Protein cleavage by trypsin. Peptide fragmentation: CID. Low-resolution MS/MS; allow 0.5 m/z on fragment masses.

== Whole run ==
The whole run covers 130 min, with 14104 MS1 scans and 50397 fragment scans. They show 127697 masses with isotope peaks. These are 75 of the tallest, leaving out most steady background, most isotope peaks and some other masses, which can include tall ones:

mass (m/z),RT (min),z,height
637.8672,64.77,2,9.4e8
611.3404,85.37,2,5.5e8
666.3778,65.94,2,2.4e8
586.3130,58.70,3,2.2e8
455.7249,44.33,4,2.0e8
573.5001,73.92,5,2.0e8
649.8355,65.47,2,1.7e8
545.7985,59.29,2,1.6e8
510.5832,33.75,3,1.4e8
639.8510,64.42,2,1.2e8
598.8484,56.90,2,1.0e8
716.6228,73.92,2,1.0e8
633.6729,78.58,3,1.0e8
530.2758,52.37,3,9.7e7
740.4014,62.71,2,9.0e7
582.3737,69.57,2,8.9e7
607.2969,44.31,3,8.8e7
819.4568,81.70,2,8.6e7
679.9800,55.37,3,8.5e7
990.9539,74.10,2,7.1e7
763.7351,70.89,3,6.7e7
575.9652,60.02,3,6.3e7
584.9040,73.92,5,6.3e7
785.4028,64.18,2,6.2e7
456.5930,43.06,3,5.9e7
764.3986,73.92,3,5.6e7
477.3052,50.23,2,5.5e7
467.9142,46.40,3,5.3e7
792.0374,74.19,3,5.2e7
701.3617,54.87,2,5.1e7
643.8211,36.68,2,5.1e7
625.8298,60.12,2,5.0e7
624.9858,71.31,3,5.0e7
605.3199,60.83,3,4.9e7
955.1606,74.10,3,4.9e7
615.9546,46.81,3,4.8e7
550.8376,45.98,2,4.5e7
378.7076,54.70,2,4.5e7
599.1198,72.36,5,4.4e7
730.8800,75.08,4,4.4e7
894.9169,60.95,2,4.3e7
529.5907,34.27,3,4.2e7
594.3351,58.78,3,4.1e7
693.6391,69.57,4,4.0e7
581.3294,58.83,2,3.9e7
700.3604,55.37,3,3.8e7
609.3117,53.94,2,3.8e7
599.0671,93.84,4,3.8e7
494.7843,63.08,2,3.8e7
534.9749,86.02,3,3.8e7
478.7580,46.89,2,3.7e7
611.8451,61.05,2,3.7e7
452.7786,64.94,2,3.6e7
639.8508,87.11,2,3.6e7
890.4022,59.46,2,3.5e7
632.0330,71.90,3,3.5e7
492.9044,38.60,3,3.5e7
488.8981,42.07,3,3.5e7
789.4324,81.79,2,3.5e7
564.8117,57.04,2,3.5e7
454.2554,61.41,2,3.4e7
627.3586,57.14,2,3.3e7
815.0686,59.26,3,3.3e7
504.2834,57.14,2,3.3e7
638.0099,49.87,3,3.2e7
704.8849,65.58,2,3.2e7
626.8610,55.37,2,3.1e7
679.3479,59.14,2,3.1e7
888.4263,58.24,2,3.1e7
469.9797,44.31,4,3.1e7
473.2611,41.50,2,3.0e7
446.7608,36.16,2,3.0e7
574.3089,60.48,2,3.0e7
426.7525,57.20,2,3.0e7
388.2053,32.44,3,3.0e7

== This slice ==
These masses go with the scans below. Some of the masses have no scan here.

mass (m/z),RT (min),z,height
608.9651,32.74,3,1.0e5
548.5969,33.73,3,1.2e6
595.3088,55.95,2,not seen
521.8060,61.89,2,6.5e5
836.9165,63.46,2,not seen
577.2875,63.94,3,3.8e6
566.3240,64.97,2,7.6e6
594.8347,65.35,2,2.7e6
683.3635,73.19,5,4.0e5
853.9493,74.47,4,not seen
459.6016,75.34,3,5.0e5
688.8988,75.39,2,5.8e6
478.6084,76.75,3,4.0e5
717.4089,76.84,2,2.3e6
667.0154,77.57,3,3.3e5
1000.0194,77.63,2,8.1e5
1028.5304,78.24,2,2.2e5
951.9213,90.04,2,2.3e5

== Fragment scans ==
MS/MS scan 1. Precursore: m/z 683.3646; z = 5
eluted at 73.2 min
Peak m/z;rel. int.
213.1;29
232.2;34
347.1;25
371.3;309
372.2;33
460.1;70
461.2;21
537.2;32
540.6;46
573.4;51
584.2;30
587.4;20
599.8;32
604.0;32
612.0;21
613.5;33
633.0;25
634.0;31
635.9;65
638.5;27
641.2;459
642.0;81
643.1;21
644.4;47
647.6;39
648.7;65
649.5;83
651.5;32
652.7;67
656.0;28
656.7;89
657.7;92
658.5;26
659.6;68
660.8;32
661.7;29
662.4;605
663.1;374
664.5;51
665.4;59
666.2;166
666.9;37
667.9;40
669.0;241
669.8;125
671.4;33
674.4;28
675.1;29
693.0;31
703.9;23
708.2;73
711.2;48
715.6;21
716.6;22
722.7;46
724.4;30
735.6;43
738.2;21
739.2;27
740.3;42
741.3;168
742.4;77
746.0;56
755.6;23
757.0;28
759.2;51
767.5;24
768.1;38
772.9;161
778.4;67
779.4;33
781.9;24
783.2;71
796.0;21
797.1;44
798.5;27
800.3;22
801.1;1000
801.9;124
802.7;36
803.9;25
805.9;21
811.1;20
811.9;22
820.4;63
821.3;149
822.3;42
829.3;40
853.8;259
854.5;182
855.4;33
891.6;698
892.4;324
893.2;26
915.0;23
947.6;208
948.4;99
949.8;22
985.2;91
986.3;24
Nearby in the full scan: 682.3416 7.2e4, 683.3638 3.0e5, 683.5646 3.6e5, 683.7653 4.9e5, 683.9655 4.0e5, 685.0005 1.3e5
Candidates: none found

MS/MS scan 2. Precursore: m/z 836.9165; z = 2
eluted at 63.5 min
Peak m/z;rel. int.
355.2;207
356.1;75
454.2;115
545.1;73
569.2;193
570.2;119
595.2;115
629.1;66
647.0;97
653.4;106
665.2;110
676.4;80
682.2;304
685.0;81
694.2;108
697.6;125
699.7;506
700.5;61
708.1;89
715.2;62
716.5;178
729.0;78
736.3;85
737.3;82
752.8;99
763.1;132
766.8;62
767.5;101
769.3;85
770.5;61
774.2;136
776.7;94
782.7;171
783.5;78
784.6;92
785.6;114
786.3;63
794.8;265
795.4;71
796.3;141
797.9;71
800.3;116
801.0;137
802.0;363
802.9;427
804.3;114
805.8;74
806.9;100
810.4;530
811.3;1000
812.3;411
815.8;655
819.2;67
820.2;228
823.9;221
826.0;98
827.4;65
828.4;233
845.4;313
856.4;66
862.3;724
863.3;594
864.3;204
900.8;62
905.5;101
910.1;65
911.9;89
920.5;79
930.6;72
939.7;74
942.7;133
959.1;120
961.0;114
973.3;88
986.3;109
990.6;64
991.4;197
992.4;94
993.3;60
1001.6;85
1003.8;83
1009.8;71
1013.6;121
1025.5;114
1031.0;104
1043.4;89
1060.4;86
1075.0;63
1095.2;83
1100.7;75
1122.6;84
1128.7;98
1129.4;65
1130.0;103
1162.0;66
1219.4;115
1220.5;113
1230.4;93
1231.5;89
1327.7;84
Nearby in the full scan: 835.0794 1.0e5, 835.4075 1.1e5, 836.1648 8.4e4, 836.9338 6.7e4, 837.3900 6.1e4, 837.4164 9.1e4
Candidates: {"VAASDWTFLHC(+57.02)LPR": "fairly high, 90%"}
Assignments: 545.1 is y4, 682.2 is y5, 795.4 is y6, 1043.4 is y8, 716.5 is y11^2, 991.4 is b9, 1128.7 is b10, 665.2 is y5-NH3, 1025.5 is y8-H2O, 973.3 is b9-H2O, 992.4 is b9+i

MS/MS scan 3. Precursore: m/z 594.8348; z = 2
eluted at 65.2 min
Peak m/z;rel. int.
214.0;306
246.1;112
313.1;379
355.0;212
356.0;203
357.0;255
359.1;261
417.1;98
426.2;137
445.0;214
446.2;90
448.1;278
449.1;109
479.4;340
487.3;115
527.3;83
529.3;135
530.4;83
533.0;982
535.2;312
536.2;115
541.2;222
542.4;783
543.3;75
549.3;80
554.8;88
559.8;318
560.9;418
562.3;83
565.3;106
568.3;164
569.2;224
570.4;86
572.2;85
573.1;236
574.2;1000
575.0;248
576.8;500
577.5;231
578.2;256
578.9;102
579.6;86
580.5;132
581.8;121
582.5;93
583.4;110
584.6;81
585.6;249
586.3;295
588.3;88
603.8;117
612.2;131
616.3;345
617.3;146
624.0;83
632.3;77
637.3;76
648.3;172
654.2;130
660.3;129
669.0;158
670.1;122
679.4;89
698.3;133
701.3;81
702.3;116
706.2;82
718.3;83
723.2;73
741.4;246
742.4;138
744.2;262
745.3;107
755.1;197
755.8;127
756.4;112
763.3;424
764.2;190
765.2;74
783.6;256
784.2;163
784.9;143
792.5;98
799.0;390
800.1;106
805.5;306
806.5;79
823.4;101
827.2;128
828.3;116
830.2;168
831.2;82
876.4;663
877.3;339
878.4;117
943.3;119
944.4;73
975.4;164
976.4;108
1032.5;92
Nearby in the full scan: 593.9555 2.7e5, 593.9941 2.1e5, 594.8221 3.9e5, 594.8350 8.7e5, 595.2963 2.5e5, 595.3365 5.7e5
Candidates: {"(+57.02)-VGVIDLSPFGK": "fairly high, 85%"}
Assignments: 448.1 is y4, 535.2 is y5, 648.3 is y6, 763.3 is y7, 876.4 is y8, 975.4 is y9, 1032.5 is y10, 214.0 is b2, 313.1 is b3, 426.2 is b4, 541.2 is b5, 654.2 is b6, 741.4 is b7, 637.3 is b6-NH3, 449.1 is y4+i, 536.2 is y5+i, 742.4 is b7+i, 764.2 is y7+i, 877.3 is y8+i, 976.4 is y9+i

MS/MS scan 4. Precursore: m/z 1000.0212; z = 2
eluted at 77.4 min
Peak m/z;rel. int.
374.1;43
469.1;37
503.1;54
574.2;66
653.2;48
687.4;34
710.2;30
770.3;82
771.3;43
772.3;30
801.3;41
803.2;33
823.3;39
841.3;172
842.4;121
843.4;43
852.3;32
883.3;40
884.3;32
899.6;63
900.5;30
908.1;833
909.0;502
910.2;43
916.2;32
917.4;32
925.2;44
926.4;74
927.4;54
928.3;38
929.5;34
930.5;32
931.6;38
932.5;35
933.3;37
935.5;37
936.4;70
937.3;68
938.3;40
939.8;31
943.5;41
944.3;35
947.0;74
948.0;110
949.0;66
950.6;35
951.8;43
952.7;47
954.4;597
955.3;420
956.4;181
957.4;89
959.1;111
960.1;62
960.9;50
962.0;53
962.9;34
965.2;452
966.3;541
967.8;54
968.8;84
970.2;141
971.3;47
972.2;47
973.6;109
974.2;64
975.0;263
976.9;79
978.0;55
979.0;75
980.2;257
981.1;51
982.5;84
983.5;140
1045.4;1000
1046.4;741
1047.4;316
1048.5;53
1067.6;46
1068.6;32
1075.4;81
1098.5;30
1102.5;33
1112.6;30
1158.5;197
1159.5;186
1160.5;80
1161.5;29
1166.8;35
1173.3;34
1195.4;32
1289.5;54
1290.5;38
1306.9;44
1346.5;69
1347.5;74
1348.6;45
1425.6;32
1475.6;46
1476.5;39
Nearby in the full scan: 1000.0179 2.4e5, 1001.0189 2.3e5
Candidates: {"IAPLEEGMLPFNLAEAQR": "high, 99%"}
Assignments: 374.1 is y3, 503.1 is y4, 574.2 is y5, 687.4 is y6, 801.3 is y7, 1045.4 is y9, 1158.5 is y10, 1289.5 is y11, 1346.5 is y12, 1475.6 is y13, 908.1 is y16^2, 653.2 is b6, 710.2 is b7, 841.3 is b8, 954.4 is b9, 1425.6 is b13, 823.3 is b8-H2O, 936.4 is b9-H2O, 926.4 is a9, 955.3 is b9+i, 1046.4 is y9+i, 1290.5 is y11+i, 1476.5 is y13+i

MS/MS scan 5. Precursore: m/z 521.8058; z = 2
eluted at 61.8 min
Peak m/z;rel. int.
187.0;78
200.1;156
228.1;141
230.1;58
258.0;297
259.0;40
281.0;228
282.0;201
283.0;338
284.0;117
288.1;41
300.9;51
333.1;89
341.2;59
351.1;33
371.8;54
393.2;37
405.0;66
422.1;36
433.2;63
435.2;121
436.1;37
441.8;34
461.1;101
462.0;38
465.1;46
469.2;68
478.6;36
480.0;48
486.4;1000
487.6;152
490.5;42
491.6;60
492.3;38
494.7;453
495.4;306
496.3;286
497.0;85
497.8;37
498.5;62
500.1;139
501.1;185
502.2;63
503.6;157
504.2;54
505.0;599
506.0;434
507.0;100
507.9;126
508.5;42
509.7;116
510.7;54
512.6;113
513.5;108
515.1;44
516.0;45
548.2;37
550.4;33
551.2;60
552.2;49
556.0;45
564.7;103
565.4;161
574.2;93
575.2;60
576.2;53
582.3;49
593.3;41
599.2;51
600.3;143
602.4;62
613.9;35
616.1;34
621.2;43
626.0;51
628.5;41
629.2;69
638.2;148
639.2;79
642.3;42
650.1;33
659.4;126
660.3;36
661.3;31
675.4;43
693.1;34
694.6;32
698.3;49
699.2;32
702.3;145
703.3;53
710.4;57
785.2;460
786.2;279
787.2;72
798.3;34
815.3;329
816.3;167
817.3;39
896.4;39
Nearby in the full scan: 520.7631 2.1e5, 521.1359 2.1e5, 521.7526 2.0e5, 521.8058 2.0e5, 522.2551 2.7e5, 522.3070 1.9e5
Candidates: {"(+57.02)-GLLQLQWK": "very low, 35%"}
Assignments: 333.1 is y2, 461.1 is y3, 574.2 is y4, 702.3 is y5, 815.3 is y6, 228.1 is b2, 341.2 is b3, 469.2 is b4, 582.3 is b5, 710.4 is b6, 896.4 is b7, 200.1 is a2, 512.6 is parent-H2O^2, 462.0 is y3+i, 703.3 is y5+i, 816.3 is y6+i

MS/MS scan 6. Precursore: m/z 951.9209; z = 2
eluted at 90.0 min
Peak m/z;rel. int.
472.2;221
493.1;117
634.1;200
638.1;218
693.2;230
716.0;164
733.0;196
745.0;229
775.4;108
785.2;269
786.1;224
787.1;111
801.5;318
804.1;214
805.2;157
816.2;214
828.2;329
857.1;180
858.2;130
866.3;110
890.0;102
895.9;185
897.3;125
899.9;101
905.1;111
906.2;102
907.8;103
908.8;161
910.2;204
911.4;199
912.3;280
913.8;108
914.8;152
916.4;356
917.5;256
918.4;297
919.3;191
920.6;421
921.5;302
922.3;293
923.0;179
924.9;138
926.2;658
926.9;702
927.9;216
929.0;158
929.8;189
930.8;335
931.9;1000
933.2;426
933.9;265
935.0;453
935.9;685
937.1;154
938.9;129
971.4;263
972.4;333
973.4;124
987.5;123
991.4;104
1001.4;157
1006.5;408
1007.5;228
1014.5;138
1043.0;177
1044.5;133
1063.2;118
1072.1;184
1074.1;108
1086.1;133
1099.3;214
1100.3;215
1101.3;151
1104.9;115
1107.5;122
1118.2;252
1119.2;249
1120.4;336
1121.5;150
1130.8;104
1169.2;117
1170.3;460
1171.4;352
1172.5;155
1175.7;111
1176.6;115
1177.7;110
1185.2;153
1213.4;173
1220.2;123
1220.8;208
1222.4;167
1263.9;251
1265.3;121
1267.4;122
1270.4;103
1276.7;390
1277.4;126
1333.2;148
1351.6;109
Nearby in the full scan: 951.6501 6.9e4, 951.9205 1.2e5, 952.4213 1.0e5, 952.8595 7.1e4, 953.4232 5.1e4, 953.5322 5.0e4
Candidates: {"(+57.02)-DC(+57.02)GDEVAQWFTNYLK": "fairly high, 85%"}
Assignments: 638.1 is y5, 785.2 is y6, 971.4 is y7, 1099.3 is y8, 1170.3 is y9, 634.1 is b5, 733.0 is b6, 804.1 is b7, 931.9 is b8, 1118.2 is b9, 1265.3 is b10, 1171.4 is y9+i

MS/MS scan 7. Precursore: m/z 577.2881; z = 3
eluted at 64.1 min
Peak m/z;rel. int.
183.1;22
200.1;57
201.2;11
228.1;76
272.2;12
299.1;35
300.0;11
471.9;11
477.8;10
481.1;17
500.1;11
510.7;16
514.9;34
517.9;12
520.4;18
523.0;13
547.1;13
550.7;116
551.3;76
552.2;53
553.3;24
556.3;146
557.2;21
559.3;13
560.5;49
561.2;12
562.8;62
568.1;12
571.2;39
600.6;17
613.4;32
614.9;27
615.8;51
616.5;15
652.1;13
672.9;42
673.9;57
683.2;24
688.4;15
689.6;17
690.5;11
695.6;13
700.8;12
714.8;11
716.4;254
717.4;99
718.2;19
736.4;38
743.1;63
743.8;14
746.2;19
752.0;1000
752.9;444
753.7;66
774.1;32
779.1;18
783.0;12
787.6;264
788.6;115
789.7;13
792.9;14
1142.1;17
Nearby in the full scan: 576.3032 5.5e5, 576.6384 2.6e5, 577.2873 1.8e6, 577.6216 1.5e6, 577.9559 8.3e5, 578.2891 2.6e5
Candidates: {"(+57.02)-VAASDWTFLHC(+57.02)LPR": "medium, 80%"}
Assignments: 672.9 is y10^2, 716.4 is y11^2, 752.0 is y12^2, 787.6 is y13^2, 228.1 is b2, 299.1 is b3, 200.1 is a2

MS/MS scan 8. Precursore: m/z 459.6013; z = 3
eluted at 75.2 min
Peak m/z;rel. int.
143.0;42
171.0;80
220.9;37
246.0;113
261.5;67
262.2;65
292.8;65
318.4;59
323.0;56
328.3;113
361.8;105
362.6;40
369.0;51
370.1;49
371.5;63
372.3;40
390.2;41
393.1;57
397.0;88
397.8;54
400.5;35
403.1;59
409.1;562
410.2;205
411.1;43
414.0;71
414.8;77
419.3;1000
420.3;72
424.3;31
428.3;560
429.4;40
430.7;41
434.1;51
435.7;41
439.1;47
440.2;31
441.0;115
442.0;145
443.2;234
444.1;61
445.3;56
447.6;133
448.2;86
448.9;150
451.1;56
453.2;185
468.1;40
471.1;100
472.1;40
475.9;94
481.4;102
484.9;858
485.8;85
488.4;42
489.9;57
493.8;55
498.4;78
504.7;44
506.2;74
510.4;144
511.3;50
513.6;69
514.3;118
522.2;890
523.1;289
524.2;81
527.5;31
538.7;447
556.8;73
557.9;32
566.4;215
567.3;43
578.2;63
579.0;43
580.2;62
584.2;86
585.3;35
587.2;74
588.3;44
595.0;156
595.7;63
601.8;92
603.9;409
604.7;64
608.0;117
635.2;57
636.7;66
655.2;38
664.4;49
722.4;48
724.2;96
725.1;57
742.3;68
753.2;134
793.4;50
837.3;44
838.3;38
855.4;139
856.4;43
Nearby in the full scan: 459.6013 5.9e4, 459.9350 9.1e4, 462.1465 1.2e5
Candidates: {"AVSNVIASLIYAR": "high, 99%"}
Assignments: 246.0 is y2, 409.1 is y3, 522.2 is y4, 635.2 is y5, 722.4 is y6, 361.8 is y6^2, 793.4 is y7, 397.0 is y7^2, 603.9 is y11^2, 171.0 is b2, 471.1 is b5, 584.2 is b6, 328.3 is b7^2, 742.3 is b8, 855.4 is b9, 428.3 is b9^2, 484.9 is b10^2, 566.4 is b11^2, 601.8 is b12^2, 453.2 is b5-H2O, 419.3 is b9-H2O^2, 475.9 is b10-H2O^2, 143.0 is a2, 443.2 is a5, 410.2 is y3+i, 472.1 is b5+i, 523.1 is y4+i, 585.3 is b6+i, 856.4 is b9+i

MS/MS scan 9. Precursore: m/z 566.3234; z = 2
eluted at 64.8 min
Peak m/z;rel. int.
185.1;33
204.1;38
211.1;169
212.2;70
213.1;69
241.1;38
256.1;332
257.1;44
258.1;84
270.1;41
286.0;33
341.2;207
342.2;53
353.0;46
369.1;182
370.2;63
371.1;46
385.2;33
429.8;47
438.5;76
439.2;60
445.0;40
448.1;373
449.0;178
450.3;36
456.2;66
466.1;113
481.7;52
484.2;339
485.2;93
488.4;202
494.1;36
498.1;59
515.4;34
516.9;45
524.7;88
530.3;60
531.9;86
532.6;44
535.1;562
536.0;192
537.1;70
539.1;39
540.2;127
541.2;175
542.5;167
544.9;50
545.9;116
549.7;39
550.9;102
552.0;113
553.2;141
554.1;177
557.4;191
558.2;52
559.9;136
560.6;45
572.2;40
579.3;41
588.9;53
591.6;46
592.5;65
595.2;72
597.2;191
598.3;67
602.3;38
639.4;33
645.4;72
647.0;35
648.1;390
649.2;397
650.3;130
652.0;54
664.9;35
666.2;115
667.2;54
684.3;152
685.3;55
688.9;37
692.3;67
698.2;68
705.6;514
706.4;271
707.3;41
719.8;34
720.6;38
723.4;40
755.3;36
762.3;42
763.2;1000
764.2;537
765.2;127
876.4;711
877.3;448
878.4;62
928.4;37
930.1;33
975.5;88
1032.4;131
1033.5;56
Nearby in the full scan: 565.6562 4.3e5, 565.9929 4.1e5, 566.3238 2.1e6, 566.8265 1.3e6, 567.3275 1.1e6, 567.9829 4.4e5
Against scan 3, the neutral mass is about 57.02 Da lighter. Recurring here: scan 3's y4, y5, y6, y7, y8, y9 and y10. Shifted by that mass: that scan's b3 to 256.1, b4 to 369.1, b5 to 484.2, b6 to 597.2, b7 to 684.3.
Candidates: {"VGVIDLSPFGK": "high, 99%"}
Assignments: 204.1 is y2, 448.1 is y4, 535.1 is y5, 648.1 is y6, 763.2 is y7, 876.4 is y8, 975.5 is y9, 488.4 is y9^2, 1032.4 is y10, 256.1 is b3, 369.1 is b4, 484.2 is b5, 597.2 is b6, 684.3 is b7, 928.4 is b9, 466.1 is b5-H2O, 579.3 is b6-H2O, 666.2 is b7-H2O, 341.2 is a4, 456.2 is a5, 557.4 is parent-H2O^2, 370.2 is b4+i, 485.2 is b5+i, 536.0 is y5+i, 598.3 is b6+i, 667.2 is b7-H2O+i, 685.3 is b7+i, 764.2 is y7+i, 877.3 is y8+i, 1033.5 is y10+i

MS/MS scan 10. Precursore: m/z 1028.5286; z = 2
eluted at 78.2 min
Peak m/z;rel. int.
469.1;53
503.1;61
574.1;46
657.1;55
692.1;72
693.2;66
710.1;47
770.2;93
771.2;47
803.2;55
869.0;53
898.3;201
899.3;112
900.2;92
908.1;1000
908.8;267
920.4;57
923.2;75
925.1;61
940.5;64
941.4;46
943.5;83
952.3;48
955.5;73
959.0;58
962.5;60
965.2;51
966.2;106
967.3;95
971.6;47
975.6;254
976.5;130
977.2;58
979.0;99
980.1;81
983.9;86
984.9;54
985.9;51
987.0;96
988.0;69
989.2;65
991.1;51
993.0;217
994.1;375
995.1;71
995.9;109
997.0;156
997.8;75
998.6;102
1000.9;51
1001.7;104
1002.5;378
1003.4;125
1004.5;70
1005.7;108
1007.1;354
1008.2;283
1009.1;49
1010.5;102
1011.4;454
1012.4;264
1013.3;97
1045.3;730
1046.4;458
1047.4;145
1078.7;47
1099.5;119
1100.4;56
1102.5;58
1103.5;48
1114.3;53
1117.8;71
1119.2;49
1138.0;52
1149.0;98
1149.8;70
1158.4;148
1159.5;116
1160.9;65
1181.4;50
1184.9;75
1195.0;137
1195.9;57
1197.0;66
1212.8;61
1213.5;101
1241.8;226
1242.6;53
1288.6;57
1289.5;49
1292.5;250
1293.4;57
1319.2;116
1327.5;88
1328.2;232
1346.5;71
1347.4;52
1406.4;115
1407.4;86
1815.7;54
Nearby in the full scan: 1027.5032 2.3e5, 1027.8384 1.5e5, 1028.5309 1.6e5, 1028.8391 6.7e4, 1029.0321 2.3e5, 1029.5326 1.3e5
Relative to scan 4, the neutral mass is about 57.01 Da heavier. Shared peaks include that scan's y4, y5, y9, y10, y12 and y16^2. Moved by the same mass: scan 4's b6 to 710.1, b8 to 898.3, b9 to 1011.4.
Candidates: {"(+57.02)-IAPLEEGMLPFNLAEAQR": "medium, 70%"}
Assignments: 503.1 is y4, 574.1 is y5, 1045.3 is y9, 1158.4 is y10, 1346.5 is y12, 908.1 is y16^2, 943.5 is y17^2, 710.1 is b6, 898.3 is b8, 1011.4 is b9, 692.1 is b6-H2O, 899.3 is b8+i, 1012.4 is b9+i, 1046.4 is y9+i, 1159.5 is y10+i, 1347.4 is y12+i

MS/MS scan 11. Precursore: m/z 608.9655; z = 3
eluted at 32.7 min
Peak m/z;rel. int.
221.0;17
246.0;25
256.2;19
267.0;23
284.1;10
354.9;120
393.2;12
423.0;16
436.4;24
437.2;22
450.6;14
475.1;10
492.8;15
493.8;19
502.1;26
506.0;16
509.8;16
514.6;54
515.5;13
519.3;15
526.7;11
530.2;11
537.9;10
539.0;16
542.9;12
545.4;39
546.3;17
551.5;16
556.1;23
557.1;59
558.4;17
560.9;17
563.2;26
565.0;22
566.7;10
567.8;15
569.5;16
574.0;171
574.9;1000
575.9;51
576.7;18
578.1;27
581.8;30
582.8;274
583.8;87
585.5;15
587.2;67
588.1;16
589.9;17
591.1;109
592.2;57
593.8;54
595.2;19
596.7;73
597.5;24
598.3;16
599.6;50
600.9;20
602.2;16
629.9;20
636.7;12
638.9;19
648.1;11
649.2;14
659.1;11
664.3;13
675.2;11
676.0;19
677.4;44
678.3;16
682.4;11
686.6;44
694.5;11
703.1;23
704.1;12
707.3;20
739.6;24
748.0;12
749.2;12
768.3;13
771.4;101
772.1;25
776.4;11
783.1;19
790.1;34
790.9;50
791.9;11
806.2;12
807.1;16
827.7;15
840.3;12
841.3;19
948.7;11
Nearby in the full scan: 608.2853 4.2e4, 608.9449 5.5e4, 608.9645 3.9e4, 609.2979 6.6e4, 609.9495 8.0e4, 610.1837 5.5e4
Candidates: {"(+57.02)-LIHEGGAHIYVC(+57.02)GDAR": "medium, 80%"}
Assignments: 578.1 is y5, 677.4 is y6, 703.1 is y13^2, 771.4 is y14^2, 574.9 is b10^2, 678.3 is y6+i

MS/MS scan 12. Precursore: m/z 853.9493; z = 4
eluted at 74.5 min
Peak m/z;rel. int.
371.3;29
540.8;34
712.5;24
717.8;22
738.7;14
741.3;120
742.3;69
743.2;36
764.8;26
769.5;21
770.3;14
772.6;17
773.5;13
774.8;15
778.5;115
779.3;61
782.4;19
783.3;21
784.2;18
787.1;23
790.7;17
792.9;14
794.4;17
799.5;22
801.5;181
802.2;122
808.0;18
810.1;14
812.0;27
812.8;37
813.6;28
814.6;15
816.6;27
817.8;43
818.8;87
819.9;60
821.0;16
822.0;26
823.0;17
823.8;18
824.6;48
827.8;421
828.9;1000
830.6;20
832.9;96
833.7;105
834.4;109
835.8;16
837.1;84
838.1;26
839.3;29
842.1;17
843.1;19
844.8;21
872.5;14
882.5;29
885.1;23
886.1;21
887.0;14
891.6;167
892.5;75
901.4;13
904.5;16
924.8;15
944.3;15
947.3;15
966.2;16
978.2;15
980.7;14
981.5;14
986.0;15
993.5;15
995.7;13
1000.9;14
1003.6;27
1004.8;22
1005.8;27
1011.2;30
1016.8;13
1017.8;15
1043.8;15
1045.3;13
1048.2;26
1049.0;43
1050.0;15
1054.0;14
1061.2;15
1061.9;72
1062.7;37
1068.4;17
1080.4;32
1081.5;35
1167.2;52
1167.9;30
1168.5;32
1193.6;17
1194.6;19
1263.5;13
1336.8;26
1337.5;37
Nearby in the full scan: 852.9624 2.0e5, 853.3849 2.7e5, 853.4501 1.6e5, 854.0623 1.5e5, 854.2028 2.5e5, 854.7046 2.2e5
Candidates: unidentified

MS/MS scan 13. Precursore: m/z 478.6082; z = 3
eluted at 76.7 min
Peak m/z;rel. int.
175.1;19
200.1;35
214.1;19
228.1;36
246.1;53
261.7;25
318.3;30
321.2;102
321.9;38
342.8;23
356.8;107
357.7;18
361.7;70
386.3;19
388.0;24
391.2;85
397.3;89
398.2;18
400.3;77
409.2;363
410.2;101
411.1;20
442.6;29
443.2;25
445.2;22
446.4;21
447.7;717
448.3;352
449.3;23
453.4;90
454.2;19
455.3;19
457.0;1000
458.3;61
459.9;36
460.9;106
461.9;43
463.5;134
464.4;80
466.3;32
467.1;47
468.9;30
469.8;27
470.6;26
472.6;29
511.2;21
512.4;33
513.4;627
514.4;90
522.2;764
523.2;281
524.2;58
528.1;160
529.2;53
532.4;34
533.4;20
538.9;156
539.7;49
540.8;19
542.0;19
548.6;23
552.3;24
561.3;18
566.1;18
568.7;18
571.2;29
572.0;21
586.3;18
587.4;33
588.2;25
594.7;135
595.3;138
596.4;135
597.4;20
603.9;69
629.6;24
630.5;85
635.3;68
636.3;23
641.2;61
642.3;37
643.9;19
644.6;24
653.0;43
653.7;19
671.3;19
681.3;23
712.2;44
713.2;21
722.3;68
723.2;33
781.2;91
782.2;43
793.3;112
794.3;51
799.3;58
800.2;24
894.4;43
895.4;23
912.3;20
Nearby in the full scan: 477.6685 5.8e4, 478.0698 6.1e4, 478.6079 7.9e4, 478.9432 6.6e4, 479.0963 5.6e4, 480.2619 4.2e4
Compared with scan 8, the neutral mass is about 57.02 Da heavier. The peaks in common include scan 8's y2, y3, y4, y5, y6, y7 and y7^2. Shifted by that mass, divided by the ion's charge: scan 8's b5 to 528.1, b6 to 641.2, b7^2 to 356.8, b8 to 799.3, b9^2 to 457.0.
Candidates: {"(+57.02)-AVSNVIASLIYAR": "low, 55%"}
Assignments: 246.1 is y2, 409.2 is y3, 522.2 is y4, 635.3 is y5, 722.3 is y6, 793.3 is y7, 397.3 is y7^2, 528.1 is b5, 641.2 is b6, 321.2 is b6^2, 712.2 is b7, 356.8 is b7^2, 799.3 is b8, 457.0 is b9^2, 513.4 is b10^2, 630.5 is b12^2, 781.2 is b8-H2O, 447.7 is b9-H2O^2, 391.2 is b8-H2O^2 or y3-H2O, 594.7 is b11^2 or y11-H2O^2, 410.2 is y3+i, 523.2 is y4+i, 529.2 is b5+i, 636.3 is y5+i, 713.2 is b7+i, 723.2 is y6+i, 782.2 is b8-H2O+i, 794.3 is y7+i, 800.2 is b8+i

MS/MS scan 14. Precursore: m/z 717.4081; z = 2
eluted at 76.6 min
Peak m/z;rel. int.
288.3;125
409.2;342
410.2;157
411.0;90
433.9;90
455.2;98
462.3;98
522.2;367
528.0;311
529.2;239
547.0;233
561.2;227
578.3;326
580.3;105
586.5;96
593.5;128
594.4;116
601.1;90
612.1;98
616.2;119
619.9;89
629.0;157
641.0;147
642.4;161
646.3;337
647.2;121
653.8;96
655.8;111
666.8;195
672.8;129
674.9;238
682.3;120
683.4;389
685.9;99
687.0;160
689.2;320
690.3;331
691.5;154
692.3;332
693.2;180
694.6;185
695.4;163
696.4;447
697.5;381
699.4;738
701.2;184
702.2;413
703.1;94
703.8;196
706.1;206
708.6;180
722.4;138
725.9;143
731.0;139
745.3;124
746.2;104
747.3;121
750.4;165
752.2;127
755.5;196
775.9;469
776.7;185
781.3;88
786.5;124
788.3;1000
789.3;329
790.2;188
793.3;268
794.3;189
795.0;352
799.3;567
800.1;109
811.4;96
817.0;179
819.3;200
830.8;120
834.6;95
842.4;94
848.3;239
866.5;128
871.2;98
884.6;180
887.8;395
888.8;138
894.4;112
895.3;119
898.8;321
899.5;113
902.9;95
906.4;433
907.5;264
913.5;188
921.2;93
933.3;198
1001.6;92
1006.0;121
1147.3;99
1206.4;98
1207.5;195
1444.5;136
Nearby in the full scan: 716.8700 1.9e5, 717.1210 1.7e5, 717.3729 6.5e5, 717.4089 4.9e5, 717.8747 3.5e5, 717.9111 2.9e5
Against scan 8, this peptide measures about 57.02 Da heavier. The peaks in common include that scan's y3, y4, y6 and y7. Moved by the same mass: that scan's b5 to 528.0, b8 to 799.3.
Candidates: {"(+57.02)-AVSNVIASLIYAR": "medium, 70%"}
Assignments: 409.2 is y3, 522.2 is y4, 722.4 is y6, 793.3 is y7, 906.4 is y8, 1206.4 is y11, 528.0 is b5, 799.3 is b8, 781.3 is b8-H2O, 894.4 is b9-H2O, 895.3 is b9-NH3, 708.6 is parent-H2O^2, 907.5 is y8+i

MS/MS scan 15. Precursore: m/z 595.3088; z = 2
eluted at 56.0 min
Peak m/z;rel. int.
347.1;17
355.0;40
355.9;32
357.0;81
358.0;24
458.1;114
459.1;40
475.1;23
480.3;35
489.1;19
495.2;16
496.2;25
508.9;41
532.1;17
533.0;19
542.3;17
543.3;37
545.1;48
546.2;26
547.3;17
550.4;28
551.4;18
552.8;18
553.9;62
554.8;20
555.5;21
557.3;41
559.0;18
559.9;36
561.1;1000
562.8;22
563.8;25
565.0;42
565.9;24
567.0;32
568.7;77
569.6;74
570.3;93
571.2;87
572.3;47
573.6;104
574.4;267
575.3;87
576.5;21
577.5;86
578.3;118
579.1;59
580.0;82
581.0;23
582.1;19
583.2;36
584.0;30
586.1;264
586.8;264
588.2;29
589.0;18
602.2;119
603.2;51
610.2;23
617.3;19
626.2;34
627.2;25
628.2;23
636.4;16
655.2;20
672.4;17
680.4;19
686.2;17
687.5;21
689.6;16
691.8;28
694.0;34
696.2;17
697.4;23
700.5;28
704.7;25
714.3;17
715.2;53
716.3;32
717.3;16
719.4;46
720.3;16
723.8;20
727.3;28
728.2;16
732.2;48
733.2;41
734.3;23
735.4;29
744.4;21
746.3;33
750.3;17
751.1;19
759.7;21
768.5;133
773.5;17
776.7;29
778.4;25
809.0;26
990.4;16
Candidates: {"QAFQIGSPWR": "low, 55%"}
Assignments: 545.1 is y4, 602.2 is y5, 475.1 is b4, 588.2 is b5, 732.2 is b7, 697.4 is y6-H2O, 570.3 is b5-H2O, 458.1 is y3 or b4-NH3, 586.1 is parent-H2O^2, 603.2 is y5+i

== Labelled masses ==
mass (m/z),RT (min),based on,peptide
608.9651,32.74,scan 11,(+57.02)-LIHEGGAHIYVC(+57.02)GDAR (uncertain)
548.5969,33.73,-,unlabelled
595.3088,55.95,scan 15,QAFQIGSPWR (uncertain)
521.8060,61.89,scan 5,(+57.02)-GLLQLQWK (only a guess)
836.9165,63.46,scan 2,VAASDWTFLHC(+57.02)LPR
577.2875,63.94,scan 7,(+57.02)-VAASDWTFLHC(+57.02)LPR (uncertain)
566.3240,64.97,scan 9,VGVIDLSPFGK
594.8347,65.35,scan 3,(+57.02)-VGVIDLSPFGK
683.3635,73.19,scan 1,unlabelled
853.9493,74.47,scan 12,unlabelled
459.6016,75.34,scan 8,AVSNVIASLIYAR
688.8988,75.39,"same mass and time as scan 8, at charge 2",AVSNVIASLIYAR
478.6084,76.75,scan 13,(+57.02)-AVSNVIASLIYAR (uncertain)
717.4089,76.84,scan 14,(+57.02)-AVSNVIASLIYAR (uncertain)
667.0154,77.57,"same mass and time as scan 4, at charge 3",IAPLEEGMLPFNLAEAQR
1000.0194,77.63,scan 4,IAPLEEGMLPFNLAEAQR
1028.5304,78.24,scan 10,(+57.02)-IAPLEEGMLPFNLAEAQR (uncertain)
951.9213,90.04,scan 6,(+57.02)-DC(+57.02)GDEVAQWFTNYLK